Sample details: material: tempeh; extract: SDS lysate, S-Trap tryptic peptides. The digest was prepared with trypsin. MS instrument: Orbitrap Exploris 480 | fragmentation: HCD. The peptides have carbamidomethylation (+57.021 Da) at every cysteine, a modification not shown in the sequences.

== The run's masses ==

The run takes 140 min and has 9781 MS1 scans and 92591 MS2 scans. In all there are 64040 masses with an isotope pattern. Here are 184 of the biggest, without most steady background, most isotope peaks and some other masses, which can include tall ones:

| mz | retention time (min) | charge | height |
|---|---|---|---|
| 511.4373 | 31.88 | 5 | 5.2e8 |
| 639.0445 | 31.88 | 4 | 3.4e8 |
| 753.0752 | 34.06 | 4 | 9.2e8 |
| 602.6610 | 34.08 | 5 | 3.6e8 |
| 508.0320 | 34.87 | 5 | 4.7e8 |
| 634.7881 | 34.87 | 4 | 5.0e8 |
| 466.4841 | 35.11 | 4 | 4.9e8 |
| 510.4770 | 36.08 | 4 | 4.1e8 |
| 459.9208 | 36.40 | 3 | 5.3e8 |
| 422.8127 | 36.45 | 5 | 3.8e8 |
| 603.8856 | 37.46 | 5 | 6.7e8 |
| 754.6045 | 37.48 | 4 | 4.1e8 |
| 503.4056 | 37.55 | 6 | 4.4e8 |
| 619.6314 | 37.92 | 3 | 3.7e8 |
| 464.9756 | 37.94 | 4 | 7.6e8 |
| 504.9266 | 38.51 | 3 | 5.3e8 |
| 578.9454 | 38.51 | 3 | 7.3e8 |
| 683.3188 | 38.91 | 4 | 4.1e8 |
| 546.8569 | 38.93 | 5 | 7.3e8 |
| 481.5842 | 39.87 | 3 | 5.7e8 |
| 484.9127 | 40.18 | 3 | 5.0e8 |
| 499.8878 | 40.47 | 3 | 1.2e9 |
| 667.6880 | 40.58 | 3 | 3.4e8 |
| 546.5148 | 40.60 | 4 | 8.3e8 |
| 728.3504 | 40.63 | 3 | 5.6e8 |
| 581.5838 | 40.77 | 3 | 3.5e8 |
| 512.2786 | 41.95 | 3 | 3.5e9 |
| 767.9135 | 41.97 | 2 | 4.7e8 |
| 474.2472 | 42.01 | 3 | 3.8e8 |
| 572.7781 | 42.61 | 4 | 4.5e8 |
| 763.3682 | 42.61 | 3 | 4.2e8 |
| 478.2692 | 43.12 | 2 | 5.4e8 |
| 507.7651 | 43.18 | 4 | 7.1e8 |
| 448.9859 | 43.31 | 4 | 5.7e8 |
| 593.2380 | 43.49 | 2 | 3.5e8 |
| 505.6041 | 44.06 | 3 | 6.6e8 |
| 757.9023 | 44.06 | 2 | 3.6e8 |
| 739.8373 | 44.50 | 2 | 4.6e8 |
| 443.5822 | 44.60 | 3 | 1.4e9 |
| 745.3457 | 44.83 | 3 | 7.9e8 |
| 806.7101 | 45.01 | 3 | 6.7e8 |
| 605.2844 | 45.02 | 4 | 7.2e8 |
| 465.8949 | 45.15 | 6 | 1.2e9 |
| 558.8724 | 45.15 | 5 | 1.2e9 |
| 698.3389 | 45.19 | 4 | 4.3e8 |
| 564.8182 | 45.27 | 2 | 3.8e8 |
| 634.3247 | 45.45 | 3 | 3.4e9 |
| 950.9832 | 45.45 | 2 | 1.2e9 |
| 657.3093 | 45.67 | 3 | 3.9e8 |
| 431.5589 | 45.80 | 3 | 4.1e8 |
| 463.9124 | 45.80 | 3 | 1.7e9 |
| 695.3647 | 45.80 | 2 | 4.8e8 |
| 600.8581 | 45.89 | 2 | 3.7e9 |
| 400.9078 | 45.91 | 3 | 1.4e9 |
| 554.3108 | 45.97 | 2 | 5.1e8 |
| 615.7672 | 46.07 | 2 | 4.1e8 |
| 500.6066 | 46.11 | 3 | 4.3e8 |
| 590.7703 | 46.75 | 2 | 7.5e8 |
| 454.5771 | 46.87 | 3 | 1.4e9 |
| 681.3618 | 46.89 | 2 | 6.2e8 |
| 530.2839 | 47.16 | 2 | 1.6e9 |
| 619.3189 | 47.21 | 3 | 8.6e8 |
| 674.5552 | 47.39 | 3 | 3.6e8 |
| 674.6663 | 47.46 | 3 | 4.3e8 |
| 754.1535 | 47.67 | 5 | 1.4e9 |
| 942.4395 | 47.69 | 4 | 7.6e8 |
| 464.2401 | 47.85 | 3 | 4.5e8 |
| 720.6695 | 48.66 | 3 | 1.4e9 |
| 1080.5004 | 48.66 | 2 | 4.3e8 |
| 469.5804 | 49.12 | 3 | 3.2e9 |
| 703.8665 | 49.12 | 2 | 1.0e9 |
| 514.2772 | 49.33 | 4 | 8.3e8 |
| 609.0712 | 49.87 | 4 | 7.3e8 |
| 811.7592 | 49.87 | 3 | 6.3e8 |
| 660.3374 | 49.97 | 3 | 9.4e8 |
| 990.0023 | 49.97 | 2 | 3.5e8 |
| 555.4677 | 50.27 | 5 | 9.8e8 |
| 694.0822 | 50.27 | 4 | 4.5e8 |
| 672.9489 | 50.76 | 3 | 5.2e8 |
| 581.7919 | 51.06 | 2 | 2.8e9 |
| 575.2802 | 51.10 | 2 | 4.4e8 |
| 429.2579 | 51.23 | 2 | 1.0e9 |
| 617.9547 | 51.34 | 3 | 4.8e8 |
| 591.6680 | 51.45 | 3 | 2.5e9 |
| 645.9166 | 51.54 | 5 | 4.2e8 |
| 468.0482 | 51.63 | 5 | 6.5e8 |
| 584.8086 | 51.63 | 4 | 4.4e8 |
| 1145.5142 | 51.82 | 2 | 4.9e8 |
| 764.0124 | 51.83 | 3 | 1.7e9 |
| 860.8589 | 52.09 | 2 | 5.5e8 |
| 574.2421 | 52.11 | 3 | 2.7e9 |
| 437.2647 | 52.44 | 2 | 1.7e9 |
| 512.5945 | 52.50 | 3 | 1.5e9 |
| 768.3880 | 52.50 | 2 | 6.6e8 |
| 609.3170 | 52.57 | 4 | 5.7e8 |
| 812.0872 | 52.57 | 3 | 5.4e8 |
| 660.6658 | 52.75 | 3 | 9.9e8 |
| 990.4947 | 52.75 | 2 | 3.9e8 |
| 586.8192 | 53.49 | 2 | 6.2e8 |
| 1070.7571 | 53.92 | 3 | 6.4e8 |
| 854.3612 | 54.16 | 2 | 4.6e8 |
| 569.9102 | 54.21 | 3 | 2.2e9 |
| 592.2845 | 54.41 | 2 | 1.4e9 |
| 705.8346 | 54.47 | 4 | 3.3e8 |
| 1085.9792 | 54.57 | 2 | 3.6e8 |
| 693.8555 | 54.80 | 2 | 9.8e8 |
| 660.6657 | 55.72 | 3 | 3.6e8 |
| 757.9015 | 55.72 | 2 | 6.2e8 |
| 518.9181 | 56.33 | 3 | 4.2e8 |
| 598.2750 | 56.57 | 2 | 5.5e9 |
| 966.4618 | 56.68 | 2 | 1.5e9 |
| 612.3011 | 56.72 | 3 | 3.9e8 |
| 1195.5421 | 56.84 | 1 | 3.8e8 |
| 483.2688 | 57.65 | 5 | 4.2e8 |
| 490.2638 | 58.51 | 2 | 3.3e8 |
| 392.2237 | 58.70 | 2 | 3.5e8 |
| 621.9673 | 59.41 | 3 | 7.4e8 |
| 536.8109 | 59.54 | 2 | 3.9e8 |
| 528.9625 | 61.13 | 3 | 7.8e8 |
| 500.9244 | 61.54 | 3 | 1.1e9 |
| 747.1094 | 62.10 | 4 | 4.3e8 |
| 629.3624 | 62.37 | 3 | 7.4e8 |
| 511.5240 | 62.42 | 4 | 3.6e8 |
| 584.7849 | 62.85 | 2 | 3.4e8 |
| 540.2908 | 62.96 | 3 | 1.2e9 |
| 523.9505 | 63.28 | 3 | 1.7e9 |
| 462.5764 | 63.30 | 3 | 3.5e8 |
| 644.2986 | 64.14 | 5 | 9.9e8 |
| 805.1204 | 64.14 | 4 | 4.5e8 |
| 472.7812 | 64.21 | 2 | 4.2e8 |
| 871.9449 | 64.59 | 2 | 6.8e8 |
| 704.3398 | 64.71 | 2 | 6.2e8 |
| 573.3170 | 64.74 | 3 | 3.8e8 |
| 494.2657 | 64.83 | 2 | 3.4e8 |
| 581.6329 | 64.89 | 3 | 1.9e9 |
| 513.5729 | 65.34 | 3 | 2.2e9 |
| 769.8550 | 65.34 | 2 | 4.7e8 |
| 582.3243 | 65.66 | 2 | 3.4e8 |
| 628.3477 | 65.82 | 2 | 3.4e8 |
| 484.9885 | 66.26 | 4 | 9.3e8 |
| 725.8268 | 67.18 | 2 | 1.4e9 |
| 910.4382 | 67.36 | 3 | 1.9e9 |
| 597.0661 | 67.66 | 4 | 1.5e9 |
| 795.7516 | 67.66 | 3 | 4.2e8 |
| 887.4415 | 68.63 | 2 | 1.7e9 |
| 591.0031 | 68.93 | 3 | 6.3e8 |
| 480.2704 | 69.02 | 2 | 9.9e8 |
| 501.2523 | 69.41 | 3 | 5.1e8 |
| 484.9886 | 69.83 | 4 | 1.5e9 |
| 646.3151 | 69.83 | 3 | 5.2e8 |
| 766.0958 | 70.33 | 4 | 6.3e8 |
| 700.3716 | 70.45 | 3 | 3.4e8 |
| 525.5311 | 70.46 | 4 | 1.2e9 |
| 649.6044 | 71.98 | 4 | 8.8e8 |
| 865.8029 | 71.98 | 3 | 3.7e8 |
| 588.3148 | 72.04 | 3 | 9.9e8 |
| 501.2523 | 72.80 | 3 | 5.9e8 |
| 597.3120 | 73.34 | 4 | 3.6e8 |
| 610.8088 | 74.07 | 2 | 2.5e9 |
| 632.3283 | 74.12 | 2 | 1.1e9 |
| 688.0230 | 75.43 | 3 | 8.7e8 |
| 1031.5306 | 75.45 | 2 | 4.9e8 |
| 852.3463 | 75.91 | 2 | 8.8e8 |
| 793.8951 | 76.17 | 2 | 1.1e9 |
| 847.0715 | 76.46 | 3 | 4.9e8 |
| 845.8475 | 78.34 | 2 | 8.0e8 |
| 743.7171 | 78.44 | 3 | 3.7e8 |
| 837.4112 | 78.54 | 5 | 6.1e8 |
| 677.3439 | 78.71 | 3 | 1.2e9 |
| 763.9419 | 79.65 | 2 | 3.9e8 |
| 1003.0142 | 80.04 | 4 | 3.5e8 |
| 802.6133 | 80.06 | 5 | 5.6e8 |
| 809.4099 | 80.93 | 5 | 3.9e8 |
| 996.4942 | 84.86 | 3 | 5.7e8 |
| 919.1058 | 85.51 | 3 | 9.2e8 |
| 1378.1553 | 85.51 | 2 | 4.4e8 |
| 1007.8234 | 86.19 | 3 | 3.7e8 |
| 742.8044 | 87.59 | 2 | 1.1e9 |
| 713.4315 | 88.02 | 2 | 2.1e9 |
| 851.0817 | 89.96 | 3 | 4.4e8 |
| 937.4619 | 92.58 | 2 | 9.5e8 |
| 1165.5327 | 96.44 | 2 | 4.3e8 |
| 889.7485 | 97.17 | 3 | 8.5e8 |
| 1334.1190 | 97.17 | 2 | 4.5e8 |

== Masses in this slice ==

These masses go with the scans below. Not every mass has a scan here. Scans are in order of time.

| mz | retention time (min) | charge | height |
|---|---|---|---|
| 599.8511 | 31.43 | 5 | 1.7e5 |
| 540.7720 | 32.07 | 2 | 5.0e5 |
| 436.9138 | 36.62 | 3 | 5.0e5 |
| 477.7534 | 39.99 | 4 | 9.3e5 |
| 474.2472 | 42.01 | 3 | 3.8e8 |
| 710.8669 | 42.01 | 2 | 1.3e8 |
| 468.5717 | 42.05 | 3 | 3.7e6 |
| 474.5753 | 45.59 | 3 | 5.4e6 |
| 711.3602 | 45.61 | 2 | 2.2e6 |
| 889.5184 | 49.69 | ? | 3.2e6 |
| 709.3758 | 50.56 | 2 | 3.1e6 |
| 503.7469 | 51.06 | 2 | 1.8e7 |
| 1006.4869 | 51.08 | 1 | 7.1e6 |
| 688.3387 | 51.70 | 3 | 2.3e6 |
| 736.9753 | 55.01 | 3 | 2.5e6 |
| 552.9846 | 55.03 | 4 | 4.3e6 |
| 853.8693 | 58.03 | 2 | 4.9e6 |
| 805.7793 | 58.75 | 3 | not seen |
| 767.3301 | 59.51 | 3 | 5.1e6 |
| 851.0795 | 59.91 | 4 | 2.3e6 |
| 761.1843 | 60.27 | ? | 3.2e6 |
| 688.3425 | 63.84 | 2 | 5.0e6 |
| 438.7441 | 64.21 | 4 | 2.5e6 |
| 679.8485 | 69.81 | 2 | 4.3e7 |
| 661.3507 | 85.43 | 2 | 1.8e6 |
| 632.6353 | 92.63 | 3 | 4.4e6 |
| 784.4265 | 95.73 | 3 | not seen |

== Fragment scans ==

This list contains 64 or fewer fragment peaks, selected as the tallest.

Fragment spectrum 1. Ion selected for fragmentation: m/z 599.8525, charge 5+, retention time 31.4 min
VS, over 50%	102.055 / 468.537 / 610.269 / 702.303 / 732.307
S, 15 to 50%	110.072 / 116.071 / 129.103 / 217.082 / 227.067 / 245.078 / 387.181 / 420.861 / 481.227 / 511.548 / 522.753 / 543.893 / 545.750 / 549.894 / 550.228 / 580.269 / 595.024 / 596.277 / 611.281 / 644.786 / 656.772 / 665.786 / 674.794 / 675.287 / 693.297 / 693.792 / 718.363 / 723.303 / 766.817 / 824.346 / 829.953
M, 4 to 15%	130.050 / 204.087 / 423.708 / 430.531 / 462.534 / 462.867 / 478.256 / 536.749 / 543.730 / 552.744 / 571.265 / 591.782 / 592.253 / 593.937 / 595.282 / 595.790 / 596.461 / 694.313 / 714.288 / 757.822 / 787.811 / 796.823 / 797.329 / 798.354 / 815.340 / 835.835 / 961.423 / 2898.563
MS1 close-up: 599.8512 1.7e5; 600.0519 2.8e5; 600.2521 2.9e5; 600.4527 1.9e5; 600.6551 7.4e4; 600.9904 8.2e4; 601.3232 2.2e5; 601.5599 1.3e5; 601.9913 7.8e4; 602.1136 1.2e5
Matched peaks: y1 +P (116.07); y6 (718.36); y7++ +Q (423.71); y8++ +D (481.23); y9++ +E (545.75); y10++ +E (610.27); y11++ +E (674.79); y12++ +D (732.31); y13++ +E (796.82); b4 (478.26); b9++ (522.75); b10++ +D (580.27); b10+++ (387.18); b11++ +E (644.79); b12++ +D (702.30); b12+++ (468.54); b13++ +E (766.82); b13+++ (511.55); b14++ +D (824.35); b14+++ (549.89); y9-H2O++ (536.75); y11-H2O++ (665.79); y12-H2O++ (723.30); y13-H2O++ (787.81); b10-H2O++ (571.27); b12-H2O++ (693.30); b12-NH3++ (693.79); b13-H2O++ (757.82); b14-H2O++ (815.34); internal ED-CO (217.08); internal ED-H2O (227.07); internal ED (245.08); Imm-E (102.06); Imm-H (110.07); b14+++ M+1 (550.23); y13++ M+1 (797.33)
Putative IDs: {"RPSHGKHEDDEDEDEEEDQPRPDHP": "firm, 99%"}

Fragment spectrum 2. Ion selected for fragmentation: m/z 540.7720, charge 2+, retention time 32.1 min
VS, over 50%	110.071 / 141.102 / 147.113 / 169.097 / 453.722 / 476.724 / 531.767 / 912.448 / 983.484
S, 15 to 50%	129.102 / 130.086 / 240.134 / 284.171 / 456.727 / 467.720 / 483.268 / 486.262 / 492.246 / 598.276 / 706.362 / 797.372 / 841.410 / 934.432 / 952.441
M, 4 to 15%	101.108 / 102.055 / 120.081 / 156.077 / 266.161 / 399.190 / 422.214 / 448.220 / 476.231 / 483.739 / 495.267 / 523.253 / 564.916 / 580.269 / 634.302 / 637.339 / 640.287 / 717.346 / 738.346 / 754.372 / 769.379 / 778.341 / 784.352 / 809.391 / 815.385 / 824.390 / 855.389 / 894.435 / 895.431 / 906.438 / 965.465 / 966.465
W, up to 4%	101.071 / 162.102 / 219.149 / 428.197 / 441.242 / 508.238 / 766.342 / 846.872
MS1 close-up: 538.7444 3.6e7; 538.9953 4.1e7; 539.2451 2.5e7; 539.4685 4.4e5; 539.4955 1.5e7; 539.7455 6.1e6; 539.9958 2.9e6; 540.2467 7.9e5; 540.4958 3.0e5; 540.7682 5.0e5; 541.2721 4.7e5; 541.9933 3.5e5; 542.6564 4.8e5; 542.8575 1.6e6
Matched peaks: y1 +K (147.11); y2 +H (284.17); y5 +PGC (598.28); y6 +R (754.37); y7 +S (841.41); y8 +A (912.45); y8++ (456.73); y9 +A (983.48); y9++ (492.25); b2 +PA (169.10); b3 +A (240.13); b5 +SR (483.27); b7 +PG (637.34); b8 +C (797.37); b8++ (399.19); b9 +H (934.43); b9++ (467.72); y1-H2O (129.10); y1-NH3 (130.09); y2-H2O (266.16); y7-NH3 (824.39); y8-H2O (894.44); y9-H2O (965.47); y9-NH3 (966.47); a2 (141.10); a8 (769.38); a9 (906.44); precursor-H2O++ (531.77); Imm-K (101.11); Imm-H (110.07); y8-H2O M+1 (895.43)
Putative IDs: {"PAASRPGCHK": "firm, 99%"}

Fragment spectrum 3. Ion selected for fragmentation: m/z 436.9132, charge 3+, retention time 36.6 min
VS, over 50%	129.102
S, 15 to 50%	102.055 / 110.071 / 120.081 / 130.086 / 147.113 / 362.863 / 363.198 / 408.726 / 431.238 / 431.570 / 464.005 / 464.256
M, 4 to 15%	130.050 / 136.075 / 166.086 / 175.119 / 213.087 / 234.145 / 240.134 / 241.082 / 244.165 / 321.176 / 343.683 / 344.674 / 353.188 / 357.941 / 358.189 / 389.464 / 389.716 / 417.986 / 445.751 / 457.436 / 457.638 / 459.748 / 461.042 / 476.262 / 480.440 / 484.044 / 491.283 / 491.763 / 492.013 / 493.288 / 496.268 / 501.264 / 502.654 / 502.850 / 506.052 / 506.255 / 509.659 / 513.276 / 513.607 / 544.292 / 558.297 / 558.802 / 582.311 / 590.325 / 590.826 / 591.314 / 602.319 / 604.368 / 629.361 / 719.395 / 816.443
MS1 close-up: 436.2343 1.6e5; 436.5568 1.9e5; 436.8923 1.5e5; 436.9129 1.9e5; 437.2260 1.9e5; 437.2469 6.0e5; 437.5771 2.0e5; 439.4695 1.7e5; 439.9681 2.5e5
Matched peaks: y1 +K (147.11); y2 +S (234.15); y3 +S (321.18); y5 +GI (491.28); y6 +I (604.37); y7 +D (719.40); y8 +P (816.44); y8++ (408.73); y11++ +QVH (590.83); b4 (493.29); b6++ +PD (353.19); y1-H2O (129.10); y1-NH3 (130.09); y11-NH3++ (582.31); b2-NH3 (240.13); b2-H2O++ (120.08); b4-NH3 (476.26); b6-NH3++ (344.67); precursor-NH3+++ (431.24); Imm-H (110.07); precursor-NH3+++ M+1 (431.57)
Putative IDs: {"KQVHPDIGISSK": "firm, 99%"}

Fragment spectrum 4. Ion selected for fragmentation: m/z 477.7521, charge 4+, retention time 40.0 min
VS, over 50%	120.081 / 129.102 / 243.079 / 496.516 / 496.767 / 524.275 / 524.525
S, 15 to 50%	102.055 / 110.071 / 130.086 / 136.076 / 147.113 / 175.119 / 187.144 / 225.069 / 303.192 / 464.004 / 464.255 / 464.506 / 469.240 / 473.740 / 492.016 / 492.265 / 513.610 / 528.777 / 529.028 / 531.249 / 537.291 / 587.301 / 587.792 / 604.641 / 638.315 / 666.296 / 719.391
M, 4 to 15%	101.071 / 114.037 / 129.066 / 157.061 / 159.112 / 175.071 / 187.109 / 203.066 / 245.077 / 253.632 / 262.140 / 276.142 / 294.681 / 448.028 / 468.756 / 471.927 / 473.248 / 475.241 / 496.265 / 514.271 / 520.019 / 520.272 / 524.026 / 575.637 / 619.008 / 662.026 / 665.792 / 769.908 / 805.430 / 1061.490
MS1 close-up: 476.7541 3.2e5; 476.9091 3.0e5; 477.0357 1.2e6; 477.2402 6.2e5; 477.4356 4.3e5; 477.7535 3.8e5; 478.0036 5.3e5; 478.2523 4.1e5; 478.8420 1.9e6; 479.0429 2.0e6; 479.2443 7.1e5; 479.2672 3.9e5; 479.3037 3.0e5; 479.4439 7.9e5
Matched peaks: y1 +K (147.11); y2 +D (262.14); y5 +PVE (587.30); y8++ +CAK (473.74); y9 +D (1061.49); y9++ (531.25); y10++ +I (587.79); y11++ +T (638.32); b2++ +KK (129.10); y1-NH3 (130.09); precursor-H2O++++ (473.25); Imm-E (102.06); Imm-F (120.08)
Putative IDs: {"KKGATFTIDCAKPVEDK": "firm, 99%"}

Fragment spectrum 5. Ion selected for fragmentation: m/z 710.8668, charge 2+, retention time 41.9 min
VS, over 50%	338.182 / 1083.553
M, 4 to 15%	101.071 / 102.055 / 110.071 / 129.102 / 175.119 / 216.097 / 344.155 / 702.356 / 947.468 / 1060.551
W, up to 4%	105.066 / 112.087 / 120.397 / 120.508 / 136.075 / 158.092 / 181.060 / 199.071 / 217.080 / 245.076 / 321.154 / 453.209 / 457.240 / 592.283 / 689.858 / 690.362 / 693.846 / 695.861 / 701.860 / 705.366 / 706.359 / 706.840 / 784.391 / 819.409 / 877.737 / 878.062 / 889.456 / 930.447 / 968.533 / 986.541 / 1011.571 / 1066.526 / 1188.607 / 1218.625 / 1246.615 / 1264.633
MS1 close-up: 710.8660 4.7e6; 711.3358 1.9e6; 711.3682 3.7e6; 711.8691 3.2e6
Matched peaks: y1 +R (175.12); y2 +Y (338.18); y3 +D (453.21); b2 +SQ (216.10); b3 +Q (344.16); b4 +L (457.24); b8 (968.53); b9 +D (1083.55); b10 +Y (1246.62); y1-NH3 (158.09); y2-NH3 (321.15); y4-NH3 (592.28); y5-NH3 (705.37); y6-NH3 (819.41); y7-NH3 (947.47); y8-NH3 (1060.55); y9-NH3 (1188.61); b2-NH3 (199.07); b9-NH3 (1066.53); a10 (1218.63); precursor-H2O++ (701.86); precursor-NH3++ (702.36); Imm-Q (101.07); Imm-R-NH3 (112.09); Imm-Y (136.08)
Putative IDs: {"SQQLQNLRDYR": "firm, 99%"}

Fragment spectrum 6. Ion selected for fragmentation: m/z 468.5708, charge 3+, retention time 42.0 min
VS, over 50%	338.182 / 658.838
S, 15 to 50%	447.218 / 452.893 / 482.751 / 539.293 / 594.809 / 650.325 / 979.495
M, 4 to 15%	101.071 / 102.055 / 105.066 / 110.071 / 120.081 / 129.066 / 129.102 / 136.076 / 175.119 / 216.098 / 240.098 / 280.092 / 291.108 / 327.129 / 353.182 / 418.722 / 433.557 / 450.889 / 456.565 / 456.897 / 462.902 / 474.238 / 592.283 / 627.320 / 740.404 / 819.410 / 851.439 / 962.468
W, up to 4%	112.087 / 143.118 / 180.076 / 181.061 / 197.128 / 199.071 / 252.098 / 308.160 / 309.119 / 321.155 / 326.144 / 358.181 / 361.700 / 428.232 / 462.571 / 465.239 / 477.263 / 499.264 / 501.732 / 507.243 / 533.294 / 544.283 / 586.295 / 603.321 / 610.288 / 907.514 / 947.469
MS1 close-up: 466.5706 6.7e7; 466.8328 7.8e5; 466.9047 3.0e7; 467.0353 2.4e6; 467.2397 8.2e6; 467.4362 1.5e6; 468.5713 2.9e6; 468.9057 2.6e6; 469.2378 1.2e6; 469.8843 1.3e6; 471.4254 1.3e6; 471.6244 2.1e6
Matched peaks: no ion series assigned
Putative IDs: no confident match

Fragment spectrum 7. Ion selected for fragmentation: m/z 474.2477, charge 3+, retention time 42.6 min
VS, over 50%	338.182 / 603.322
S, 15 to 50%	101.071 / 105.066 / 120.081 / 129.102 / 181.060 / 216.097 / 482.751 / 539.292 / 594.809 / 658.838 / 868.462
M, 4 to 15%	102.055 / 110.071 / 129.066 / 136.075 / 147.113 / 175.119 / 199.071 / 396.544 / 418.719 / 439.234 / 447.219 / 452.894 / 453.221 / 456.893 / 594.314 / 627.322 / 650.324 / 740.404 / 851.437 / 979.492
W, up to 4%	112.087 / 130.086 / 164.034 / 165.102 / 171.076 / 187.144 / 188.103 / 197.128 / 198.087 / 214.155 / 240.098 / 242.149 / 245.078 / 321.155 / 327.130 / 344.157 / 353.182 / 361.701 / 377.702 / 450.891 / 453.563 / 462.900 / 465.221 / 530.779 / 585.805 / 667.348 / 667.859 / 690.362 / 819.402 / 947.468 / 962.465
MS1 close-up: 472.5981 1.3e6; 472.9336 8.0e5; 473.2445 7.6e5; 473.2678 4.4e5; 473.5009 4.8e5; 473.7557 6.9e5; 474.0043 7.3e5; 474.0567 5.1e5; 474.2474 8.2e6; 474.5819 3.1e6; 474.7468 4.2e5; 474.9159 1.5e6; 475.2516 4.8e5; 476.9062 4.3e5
The same neutral mass as scan 5, in a different charge state. Shared peaks include scan 5's b2, b3, y1 and y2.
Matched peaks: y1 +R (175.12); y2 +Y (338.18); y5++ +LRD (361.70); y6++ +N (418.72); y7++ +Q (482.75); y8++ +L (539.29); y9++ +Q (603.32); y10++ +Q (667.35); b2 +SQ (216.10); b3 +Q (344.16); y2-NH3 (321.16); y6-NH3 (819.40); y7-NH3 (947.47); y8-NH3++ (530.78); y9-H2O++ (594.31); y9-NH3++ (594.81); y10-NH3++ (658.84); b2-H2O (198.09); b2-NH3 (199.07); b3-NH3 (327.13); b4-H2O (439.23); a2 (188.10); internal QL-CO (214.16); internal QL (242.15); Imm-Q (101.07); Imm-R-NH3 (112.09); Imm-Y (136.08)
Putative IDs: {"SQQLQNLRDYR": "firm, 99%"}

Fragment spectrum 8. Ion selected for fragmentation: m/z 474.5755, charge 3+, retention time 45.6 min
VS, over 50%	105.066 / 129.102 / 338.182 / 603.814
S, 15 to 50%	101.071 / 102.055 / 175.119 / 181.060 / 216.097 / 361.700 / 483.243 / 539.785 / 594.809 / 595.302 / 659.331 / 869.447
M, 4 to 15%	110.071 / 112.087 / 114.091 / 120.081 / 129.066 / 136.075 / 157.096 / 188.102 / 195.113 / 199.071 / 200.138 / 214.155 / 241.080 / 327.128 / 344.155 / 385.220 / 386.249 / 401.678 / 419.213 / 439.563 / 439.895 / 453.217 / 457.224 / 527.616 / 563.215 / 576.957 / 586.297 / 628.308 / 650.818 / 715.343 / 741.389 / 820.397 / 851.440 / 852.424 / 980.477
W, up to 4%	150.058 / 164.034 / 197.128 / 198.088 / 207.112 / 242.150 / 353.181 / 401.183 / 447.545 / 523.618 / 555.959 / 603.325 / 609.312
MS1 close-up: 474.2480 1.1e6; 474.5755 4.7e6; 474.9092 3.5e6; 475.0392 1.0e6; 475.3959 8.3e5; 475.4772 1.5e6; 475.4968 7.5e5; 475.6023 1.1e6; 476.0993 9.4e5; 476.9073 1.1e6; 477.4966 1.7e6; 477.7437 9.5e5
Against scan 7, the neutral mass is about 0.98 Da heavier. Shared peaks include scan 7's b2, b3, y1, y2 and y5++. Moved by the same mass, divided by the ion's charge: scan 7's y6++ to 419.21, y7++ to 483.24, y8++ to 539.79, y9++ to 603.81.
Matched peaks: y1 +R (175.12); y2 +Y (338.18); y4 +RD (609.31); y5++ +L (361.70); y6++ +N(+0.98) (419.21); y7++ +Q (483.24); y8++ +L (539.79); y9++ +Q (603.81); b2 +SQ (216.10); b3 +Q (344.16); y6-NH3 (820.40); y9-H2O++ (594.81); y9-NH3++ (595.30); y10-NH3++ (659.33); b2-H2O (198.09); b2-NH3 (199.07); b3-NH3 (327.13); a2 (188.10); internal QL-CO (214.16); internal QL (242.15); internal N(+0.98)LR (385.22); Imm-Q (101.07); Imm-R-NH3 (112.09); Imm-Y (136.08)
Putative IDs: {"SQQLQN(+0.98)LRDYR": "firm, 99%"}

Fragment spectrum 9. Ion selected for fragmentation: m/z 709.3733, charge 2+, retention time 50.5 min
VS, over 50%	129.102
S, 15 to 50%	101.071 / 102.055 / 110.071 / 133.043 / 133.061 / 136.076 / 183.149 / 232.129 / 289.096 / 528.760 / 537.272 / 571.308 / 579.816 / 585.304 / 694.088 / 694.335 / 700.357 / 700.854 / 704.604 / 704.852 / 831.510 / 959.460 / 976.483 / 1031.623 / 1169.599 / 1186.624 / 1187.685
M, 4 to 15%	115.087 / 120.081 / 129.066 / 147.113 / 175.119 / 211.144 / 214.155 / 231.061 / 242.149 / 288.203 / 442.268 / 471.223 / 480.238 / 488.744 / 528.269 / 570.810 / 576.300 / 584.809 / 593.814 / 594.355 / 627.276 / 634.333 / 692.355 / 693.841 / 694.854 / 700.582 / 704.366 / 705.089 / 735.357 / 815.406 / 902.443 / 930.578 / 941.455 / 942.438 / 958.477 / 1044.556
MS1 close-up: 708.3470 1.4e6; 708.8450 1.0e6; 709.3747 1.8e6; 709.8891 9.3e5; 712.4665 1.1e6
Matched peaks: y1 +N (133.06); y2 +V (232.13); y4 +PL (442.27); y7 +NSG (700.36); b2 +QL (242.15); b9 (976.48); b9++ (488.74); b10++ +P (537.27); b11 +L (1186.62); b11++ (593.81); b7-NH3 (815.41); b8-NH3 (902.44); b9-H2O (958.48); b9-NH3 (959.46); b10-H2O++ (528.27); b10-NH3++ (528.76); b11-NH3 (1169.60); b11-H2O++ (584.81); b11-NH3++ (585.30); a1 (101.07); a2 (214.16); Imm-Y (136.08)
Putative IDs: {"QLKYQGNSGPLVN": "firm, 99%"}

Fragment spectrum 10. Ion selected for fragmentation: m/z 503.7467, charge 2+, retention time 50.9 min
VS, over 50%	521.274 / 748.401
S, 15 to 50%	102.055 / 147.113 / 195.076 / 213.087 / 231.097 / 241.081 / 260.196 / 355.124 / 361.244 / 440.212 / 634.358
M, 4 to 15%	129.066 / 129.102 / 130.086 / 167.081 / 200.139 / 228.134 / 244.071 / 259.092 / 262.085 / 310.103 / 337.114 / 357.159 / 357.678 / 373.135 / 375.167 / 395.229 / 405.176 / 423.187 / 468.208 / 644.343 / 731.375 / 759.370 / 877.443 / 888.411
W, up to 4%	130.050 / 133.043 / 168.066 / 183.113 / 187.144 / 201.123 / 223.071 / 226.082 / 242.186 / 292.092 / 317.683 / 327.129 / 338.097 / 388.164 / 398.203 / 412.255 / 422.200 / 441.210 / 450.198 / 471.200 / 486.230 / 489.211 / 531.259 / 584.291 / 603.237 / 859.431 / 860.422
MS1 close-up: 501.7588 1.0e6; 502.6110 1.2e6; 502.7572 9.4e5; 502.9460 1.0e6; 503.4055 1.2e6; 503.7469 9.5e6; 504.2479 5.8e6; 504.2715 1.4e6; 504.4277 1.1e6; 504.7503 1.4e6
Matched peaks: y1 +K (147.11); y2 +L (260.20); y3 +T (361.24); y4 +C (521.27); y5 +I (634.36); y5++ (317.68); y6 +N (748.40); y7 +E (877.44); b2 +EE (259.09); b3 +N (373.14); y1-H2O (129.10); y1-NH3 (130.09); y2-H2O (242.19); y6-NH3 (731.38); y7-H2O (859.43); y7-NH3 (860.42); b2-H2O (241.08); b3-H2O (355.12); b4-H2O (468.21); a1 (102.06); a2 (231.10); internal NI-CO (200.14); internal NI (228.13); internal CT (262.09); internal ICT-H2O (357.16); internal ICT (375.17); internal NIC (388.16); internal NICT (489.21); Imm-C(cam) (133.04)
Putative IDs: {"EENICTLK": "firm, 99%"}

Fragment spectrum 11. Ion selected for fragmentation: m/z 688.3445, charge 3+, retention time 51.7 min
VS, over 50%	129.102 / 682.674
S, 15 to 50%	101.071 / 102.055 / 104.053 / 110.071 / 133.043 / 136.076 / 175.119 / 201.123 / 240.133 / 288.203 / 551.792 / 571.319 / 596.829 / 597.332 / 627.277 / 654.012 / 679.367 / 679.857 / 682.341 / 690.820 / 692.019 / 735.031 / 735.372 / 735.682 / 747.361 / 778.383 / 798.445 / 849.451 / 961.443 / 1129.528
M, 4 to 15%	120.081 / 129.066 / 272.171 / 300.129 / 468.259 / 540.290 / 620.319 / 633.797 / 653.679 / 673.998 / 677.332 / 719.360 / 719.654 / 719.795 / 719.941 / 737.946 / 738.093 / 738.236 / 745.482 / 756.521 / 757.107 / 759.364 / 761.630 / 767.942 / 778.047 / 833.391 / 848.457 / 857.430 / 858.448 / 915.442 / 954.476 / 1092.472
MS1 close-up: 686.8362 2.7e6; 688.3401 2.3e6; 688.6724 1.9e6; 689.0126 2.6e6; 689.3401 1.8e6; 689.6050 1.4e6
Matched peaks: y1 +R (175.12); y2 +P (272.17); y8 (858.45); y10++ +ML (551.79); b5 (620.32); b8 +PED (961.44); b9 +M (1092.47); precursor-H2O+++ (682.34); precursor-NH3+++ (682.67); Imm-Q (101.07); Imm-E (102.06); Imm-M (104.05); Imm-F (120.08)
Putative IDs: {"RQFSTPEDMLAGTSNRPR": "good, 90%"}

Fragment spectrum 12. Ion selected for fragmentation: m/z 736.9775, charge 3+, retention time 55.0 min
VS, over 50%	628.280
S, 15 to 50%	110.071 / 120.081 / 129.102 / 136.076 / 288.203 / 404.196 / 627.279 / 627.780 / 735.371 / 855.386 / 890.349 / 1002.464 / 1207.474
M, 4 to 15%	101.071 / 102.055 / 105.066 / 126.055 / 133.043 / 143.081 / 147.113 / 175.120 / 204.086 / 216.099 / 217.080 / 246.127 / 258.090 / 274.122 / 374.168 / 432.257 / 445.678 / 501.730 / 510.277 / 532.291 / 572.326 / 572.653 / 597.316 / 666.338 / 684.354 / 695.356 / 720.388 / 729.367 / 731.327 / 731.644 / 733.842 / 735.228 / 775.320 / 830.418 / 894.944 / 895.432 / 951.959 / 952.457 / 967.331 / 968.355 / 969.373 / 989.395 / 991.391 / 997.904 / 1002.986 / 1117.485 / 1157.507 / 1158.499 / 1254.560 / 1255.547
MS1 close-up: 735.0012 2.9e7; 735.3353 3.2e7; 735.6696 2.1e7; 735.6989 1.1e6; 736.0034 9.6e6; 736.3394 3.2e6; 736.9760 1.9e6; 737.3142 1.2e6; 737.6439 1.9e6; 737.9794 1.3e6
Matched peaks: y1 +K (147.11); y3 +PC (404.20); y4 +K (532.29); y5 +Y (695.36); y6 +C (855.39); y7 +F (1002.46); y7++ (501.73); y8 +D (1117.49); b6 (775.32); b7 +D (890.35); b7++ (445.68); b8 +T (991.39); b10 +TD (1207.47); y1-H2O (129.10); Imm-Q (101.07); Imm-F (120.08); Imm-C(cam) (133.04); Imm-Y (136.08)
Putative IDs: {"GQCRCLDTTDFCYKPCK": "firm, 99%"}

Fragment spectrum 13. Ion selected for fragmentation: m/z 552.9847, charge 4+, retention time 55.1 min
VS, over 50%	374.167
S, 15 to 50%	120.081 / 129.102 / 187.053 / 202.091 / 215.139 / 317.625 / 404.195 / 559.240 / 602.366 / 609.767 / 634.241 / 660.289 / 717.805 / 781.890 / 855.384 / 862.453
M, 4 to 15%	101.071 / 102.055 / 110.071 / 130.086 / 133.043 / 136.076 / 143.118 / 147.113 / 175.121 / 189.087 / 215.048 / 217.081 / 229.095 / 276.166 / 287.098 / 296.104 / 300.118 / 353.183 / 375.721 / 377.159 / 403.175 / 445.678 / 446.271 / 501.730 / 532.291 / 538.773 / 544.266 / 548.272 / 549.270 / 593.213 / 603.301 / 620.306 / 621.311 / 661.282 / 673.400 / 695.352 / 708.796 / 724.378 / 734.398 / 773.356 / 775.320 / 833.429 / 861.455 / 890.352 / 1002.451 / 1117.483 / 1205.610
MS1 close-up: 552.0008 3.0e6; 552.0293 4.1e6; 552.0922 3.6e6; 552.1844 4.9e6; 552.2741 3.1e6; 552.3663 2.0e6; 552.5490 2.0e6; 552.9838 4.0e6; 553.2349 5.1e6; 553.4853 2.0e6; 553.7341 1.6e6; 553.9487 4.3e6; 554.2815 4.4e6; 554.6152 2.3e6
The same neutral mass as scan 12, in a different charge state and at about the same time. Recurring here: that scan's y1, y3, y4, y5, y6, y7, y7++ and y8.
Matched peaks: y1 +K (147.11); y3 +PC (404.20); y4 +K (532.29); y5 +Y (695.35); y6 +C (855.38); y7 +F (1002.45); y7++ (501.73); y8 +D (1117.48); y8++ (559.24); y9++ +T (609.77); y10++ +T (660.29); y11++ +D (717.81); b7 (890.35); y1-H2O (129.10); y1-NH3 (130.09); y11-H2O++ (708.80); Imm-Q (101.07); Imm-F (120.08); Imm-C(cam) (133.04); Imm-Y (136.08)
Putative IDs: {"GQCRCLDTTDFCYKPCK": "firm, 99%"}

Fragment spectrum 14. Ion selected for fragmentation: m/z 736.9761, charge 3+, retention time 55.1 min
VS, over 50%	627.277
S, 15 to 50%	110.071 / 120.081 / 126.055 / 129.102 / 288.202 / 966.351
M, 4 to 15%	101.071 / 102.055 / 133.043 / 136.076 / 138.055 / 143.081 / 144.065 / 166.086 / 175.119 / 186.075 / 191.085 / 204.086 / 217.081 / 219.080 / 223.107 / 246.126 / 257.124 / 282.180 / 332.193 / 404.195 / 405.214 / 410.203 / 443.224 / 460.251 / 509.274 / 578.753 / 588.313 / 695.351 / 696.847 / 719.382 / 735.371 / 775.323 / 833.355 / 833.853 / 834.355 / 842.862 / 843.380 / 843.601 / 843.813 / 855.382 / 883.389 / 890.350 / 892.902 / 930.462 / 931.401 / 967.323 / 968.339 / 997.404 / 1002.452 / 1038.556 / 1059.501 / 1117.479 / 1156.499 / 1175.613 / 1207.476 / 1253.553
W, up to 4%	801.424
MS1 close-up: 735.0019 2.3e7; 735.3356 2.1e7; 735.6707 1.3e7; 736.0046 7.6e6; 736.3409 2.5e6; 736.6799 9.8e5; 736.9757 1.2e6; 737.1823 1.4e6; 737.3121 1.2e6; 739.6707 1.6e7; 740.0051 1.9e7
Same neutral mass as scan 13, at another charge and at about the same time. The peaks in common include that scan's b7, y3, y5, y6, y7 and y8.
Matched peaks: y3 +PCK (404.20); y5 +YK (695.35); y6 +C (855.38); y7 +F (1002.45); y8 +D (1117.48); b6 (775.32); b7 +D (890.35); b10 +TTD (1207.48); y1-H2O (129.10); Imm-Q (101.07); Imm-F (120.08); Imm-C(cam) (133.04); Imm-Y (136.08)
Putative IDs: {"GQCRCLDTTDFCYKPCK": "good, 90%"}

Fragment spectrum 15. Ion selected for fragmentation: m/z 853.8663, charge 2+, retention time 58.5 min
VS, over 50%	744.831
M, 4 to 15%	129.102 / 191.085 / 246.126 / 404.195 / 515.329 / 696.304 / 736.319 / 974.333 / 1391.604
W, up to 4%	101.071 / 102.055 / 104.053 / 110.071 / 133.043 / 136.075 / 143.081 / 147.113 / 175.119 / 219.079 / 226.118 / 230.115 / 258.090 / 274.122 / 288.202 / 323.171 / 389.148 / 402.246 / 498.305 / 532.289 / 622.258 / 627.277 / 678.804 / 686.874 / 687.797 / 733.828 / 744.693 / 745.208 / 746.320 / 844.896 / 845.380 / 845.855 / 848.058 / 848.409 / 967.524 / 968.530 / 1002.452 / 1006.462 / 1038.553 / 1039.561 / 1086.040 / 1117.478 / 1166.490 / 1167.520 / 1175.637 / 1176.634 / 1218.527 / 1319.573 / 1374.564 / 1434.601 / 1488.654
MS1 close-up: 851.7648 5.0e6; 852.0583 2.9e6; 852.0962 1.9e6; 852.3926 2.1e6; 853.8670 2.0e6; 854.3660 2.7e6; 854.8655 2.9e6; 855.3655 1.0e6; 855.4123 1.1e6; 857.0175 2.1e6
Matched peaks: y3 +RLN (402.25); y4 +I (515.33); y8 (1006.46); y9 +C (1166.49); y11 +PQ (1391.60); y11++ (696.30); y12 +P (1488.65); y12++ (744.83); b2 +SM (219.08); y4-NH3 (498.31); y11-NH3 (1374.56); y11-NH3++ (687.80); y12-NH3++ (736.32); a2 (191.09); internal PQ (226.12); internal PPQ (323.17); Imm-Q (101.07); Imm-E (102.06); Imm-M (104.05); Imm-C(cam) (133.04)
Putative IDs: {"SMPPQCSCEDIRLN": "good, 90%"}

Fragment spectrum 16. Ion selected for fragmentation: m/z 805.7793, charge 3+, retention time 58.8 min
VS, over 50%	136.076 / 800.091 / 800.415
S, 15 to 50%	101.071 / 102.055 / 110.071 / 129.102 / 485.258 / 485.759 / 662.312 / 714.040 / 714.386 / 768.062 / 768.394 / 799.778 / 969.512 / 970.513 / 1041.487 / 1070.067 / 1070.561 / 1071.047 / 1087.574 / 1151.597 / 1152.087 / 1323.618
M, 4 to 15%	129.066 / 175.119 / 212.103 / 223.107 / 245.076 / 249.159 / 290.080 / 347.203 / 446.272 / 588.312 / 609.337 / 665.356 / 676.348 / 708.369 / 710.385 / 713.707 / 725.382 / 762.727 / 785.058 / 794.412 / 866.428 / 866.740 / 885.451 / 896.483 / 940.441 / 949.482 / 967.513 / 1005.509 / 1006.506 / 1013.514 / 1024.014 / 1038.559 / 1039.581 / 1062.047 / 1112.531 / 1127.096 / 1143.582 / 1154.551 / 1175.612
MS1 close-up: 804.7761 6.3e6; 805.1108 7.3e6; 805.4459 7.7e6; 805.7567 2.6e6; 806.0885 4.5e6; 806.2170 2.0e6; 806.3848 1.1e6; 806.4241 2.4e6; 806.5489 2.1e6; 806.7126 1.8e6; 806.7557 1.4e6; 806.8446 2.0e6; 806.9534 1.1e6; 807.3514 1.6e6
Matched peaks: no ion series assigned
Putative IDs: no reliable match

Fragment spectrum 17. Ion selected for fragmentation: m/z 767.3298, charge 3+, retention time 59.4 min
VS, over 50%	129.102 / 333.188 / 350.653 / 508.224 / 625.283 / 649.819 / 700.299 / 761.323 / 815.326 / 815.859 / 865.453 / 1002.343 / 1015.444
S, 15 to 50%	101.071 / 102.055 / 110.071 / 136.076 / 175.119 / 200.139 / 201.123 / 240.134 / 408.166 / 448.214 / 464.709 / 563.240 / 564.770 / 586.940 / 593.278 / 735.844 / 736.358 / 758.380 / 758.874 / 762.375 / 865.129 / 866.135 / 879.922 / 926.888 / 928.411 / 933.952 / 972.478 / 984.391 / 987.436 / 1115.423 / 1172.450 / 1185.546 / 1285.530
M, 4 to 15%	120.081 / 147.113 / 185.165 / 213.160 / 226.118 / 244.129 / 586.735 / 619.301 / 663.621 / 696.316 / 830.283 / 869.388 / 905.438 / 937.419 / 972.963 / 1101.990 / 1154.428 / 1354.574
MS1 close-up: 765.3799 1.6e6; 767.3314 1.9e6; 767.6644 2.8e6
Matched peaks: no ion series assigned
Putative IDs: no confident match

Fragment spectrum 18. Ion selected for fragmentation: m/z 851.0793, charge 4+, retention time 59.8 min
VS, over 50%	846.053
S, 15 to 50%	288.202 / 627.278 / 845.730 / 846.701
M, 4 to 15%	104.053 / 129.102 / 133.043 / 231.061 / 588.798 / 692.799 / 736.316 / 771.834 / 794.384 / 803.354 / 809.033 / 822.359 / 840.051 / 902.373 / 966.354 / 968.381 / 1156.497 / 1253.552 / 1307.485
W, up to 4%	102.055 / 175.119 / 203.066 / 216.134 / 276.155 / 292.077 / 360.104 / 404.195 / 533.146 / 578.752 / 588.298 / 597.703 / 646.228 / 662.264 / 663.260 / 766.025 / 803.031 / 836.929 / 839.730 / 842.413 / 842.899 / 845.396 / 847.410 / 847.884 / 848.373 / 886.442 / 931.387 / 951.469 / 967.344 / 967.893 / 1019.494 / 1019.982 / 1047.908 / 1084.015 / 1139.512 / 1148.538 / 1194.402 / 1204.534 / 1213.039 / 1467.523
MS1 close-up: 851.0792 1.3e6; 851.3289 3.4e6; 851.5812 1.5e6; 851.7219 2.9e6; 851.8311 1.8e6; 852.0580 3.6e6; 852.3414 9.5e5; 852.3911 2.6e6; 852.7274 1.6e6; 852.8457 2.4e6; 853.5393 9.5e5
Matched peaks: y1 +R (175.12); y2 +I (288.20); y7 (931.39); y9 +PQ (1156.50); y9++ (578.75); y10 +P (1253.55); y10++ (627.28); y11++ +M (692.80); y12++ +S (736.32); y13++ +A (771.83); y14++ +T (822.36); y15++ +C (902.37); y16++ +M (967.89); y17++ +C (1047.91); b2 +DD (231.06); b3 +E (360.10); b6 +SSK (662.26); b10 (1194.40); b10++ (597.70); b11 +L (1307.49); b12 +C (1467.52); a2 (203.07); internal PCCD (533.15); internal PCCDL (646.23); Imm-E (102.06); Imm-M (104.05); Imm-C(cam) (133.04)
Putative IDs: {"DDESSKPCCDLCMCTASMPPQCHCADIR": "firm, 99%"}

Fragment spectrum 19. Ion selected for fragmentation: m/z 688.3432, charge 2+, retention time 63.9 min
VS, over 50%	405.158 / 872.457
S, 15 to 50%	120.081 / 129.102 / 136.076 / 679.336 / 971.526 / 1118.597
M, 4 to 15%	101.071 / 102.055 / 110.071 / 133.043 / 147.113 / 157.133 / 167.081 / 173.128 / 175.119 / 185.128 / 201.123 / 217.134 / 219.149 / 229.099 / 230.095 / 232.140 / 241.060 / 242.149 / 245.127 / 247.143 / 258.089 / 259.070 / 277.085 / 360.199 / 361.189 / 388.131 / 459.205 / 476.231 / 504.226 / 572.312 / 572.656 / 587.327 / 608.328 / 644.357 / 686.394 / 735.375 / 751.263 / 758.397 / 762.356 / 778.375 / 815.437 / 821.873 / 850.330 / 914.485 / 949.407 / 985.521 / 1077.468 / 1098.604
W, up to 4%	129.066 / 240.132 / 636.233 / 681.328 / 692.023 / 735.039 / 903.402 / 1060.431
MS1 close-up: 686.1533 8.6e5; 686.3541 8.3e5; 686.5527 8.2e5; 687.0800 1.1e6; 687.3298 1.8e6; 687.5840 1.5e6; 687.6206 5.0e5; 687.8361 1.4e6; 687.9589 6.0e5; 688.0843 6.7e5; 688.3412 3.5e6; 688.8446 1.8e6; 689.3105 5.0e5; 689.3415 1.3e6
Matched peaks: y1 +R (175.12); y5 (644.36); y6 +N (758.40); y8 +GV (914.49); y9 +A (985.52); y10 +I (1098.60); b2 +EM(+15.99) (277.09); a1 (102.06); precursor-NH3++ (679.34); Imm-C(cam) (133.04)
Putative IDs: {"EM(+15.99)IAGVNPCVIR selected as M+1": "fair, 65%", "anything else": "speculative, 35%"}

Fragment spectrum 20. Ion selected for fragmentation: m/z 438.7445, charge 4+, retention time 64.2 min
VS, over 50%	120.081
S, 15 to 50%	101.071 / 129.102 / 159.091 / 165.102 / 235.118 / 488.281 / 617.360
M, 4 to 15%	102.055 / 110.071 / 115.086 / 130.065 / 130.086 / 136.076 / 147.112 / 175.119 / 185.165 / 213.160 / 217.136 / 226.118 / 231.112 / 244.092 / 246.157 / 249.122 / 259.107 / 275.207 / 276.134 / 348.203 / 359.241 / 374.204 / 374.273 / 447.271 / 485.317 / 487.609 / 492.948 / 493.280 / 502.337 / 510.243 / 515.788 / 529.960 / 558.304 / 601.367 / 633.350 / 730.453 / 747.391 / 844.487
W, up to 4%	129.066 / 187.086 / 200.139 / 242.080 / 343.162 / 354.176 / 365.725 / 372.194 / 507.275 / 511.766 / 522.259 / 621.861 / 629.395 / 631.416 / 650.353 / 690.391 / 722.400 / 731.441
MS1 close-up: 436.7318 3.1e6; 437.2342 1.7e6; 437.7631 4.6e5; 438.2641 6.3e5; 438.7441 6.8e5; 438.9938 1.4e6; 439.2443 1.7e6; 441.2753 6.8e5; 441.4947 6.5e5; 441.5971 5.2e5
Matched peaks: y1 +K (147.11); y2 +K (275.21); y3 +V (374.27); y4 +Q (502.34); y5 +D (617.36); y6++ +I (365.73); y7 +N (844.49); y8++ +W (515.79); y10++ +LV (621.86); y11++ +H (690.39); y12+++ +P (492.95); b2 +FQ (276.13); b4 +PH (510.24); b6 +LV (722.40); b8++ +WN (511.77); y1-H2O (129.10); y1-NH3 (130.09); y8-NH3++ (507.28); b2-NH3 (259.11); internal LV-CO (185.17); internal LV (213.16); internal QP (226.12); internal PH (235.12); internal DQ (244.09); internal NID (343.16); internal PHL (348.20); internal PHLV (447.27); internal PHLVW (633.35); internal PHLVWN (747.39); Imm-Q (101.07); Imm-H (110.07); Imm-F (120.08); Imm-W (159.09); y12+++ M+1 (493.28)
Putative IDs: {"FQPHLVWNIDQVKK": "firm, 99%"}

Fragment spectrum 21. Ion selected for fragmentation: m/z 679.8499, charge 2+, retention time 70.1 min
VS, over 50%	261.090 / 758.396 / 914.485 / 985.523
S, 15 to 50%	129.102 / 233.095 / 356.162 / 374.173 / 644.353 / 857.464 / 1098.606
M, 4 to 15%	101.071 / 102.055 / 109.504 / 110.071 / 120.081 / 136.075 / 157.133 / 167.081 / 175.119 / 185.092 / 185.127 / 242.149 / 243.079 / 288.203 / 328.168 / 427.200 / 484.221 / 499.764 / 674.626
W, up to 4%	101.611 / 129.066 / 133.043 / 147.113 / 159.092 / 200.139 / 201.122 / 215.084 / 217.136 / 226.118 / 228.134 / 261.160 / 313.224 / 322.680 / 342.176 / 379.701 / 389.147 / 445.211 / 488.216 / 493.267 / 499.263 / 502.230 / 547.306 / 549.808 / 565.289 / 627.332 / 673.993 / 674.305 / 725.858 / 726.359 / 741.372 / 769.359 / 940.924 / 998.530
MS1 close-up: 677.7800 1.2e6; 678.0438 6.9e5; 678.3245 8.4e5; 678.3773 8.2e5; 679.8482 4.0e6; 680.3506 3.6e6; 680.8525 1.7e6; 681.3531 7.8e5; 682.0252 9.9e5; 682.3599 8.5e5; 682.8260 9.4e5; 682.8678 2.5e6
Matched peaks: y1 +R (175.12); y2 +I (288.20); y4 +CV (547.31); y5 +P (644.35); y6 +N (758.40); y6++ (379.70); y7 +V (857.46); y8 +G (914.49); y9 +A (985.52); y9++ (493.27); y10 +I (1098.61); y10++ (549.81); b2 +EM (261.09); b3 +I (374.17); b4 +A (445.21); b5 +G (502.23); y5-NH3 (627.33); y6-NH3 (741.37); b2-H2O (243.08); b3-H2O (356.16); b4-H2O (427.20); b5-H2O (484.22); a1 (102.06); a2 (233.10); internal AG-CO (101.07); internal AG (129.07); internal IA-CO (157.13); internal IA (185.13); internal AGV (228.13); internal IAG (242.15); internal AGVN (342.18); Imm-C(cam) (133.04)
Putative IDs: {"EMIAGVNPCVIR": "firm, 99%"}

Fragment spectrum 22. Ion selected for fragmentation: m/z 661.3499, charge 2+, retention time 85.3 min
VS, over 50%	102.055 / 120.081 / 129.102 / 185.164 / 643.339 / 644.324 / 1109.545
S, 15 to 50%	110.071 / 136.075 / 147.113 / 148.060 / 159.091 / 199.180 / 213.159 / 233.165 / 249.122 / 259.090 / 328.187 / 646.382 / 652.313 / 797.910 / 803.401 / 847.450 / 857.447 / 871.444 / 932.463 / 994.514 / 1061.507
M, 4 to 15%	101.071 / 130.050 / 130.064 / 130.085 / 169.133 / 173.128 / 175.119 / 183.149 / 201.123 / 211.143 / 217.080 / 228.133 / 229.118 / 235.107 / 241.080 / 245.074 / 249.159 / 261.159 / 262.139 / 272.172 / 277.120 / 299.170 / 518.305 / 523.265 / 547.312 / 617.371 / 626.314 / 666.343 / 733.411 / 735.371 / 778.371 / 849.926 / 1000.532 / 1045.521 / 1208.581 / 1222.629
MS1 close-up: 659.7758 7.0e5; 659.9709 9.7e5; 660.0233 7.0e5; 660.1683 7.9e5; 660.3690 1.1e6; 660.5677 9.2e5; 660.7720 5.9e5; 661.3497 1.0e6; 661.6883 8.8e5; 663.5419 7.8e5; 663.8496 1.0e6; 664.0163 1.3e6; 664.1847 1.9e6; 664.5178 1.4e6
Matched peaks: y1 +K (147.11); y5 (547.31); y6 +V (646.38); y7 +S (733.41); y8 +N (847.45); y9 +F (994.51); y10 +D (1109.55); y11 +L (1222.63); b2 +VL (213.16); b3 +D (328.19); y1-H2O (129.10); y1-NH3 (130.09); a2 (185.16); Imm-F (120.08)
Putative IDs: {"VLDFNSVADLTK": "firm, 99%"}

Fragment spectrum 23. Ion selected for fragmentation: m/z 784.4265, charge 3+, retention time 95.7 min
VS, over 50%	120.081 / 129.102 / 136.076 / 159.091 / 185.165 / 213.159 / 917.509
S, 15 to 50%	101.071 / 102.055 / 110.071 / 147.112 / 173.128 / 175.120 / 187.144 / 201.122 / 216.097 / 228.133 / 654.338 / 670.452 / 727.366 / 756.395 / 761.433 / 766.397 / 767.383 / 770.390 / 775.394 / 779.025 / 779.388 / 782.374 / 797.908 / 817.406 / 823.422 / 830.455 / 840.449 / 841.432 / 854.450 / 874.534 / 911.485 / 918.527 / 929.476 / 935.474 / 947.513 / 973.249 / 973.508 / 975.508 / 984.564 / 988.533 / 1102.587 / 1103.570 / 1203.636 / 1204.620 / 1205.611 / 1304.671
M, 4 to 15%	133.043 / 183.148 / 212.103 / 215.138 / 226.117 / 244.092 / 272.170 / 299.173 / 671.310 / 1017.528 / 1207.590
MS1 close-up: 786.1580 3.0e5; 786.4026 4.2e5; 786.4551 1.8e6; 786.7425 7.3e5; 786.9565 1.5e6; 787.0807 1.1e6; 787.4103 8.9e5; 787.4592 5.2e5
Matched peaks: y1 +K (147.11); y6 (670.45); y8 +SC (917.51); y10 +NA (1102.59); y11 +T (1203.64); y12 +T (1304.67); b2 +VL (213.16); b9 (947.51); y1-H2O (129.10); y14-NH3++ (775.39); y18-H2O++ (975.51); a2 (185.17); Imm-C(cam) (133.04); Imm-Y (136.08)
Putative IDs: {"VLLGSVTNYVTTNASCPITIVK selected as M+1": "good, 90%"}

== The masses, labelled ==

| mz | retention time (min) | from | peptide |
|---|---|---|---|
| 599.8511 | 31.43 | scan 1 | RPSHGKHEDDEDEDEEEDQPRPDHP |
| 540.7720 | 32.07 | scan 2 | PAASRPGCHK |
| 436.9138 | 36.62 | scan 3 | KQVHPDIGISSK |
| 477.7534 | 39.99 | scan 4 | KKGATFTIDCAKPVEDK |
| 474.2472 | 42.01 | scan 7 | SQQLQNLRDYR |
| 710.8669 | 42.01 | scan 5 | SQQLQNLRDYR |
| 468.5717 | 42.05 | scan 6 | unknown |
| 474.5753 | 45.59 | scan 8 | SQQLQN(+0.98)LRDYR |
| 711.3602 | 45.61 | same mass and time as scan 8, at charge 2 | SQQLQN(+0.98)LRDYR |
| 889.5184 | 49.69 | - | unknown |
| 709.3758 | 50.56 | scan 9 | QLKYQGNSGPLVN |
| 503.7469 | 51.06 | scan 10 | EENICTLK |
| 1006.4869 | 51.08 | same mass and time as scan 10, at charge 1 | EENICTLK |
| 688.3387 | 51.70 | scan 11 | RQFSTPEDMLAGTSNRPR |
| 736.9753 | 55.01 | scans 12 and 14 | GQCRCLDTTDFCYKPCK |
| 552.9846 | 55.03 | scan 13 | GQCRCLDTTDFCYKPCK |
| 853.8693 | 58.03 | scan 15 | SMPPQCSCEDIRLN |
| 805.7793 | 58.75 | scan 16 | unknown |
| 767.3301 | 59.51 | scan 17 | unknown |
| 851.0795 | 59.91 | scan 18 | DDESSKPCCDLCMCTASMPPQCHCADIR |
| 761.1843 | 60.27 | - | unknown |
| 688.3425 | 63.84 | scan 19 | EM(+15.99)IAGVNPCVIR selected as M+1 (uncertain) |
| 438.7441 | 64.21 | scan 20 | FQPHLVWNIDQVKK |
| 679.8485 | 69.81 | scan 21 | EMIAGVNPCVIR |
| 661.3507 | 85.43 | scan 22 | VLDFNSVADLTK |
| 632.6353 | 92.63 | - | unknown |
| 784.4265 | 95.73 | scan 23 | VLLGSVTNYVTTNASCPITIVK selected as M+1 |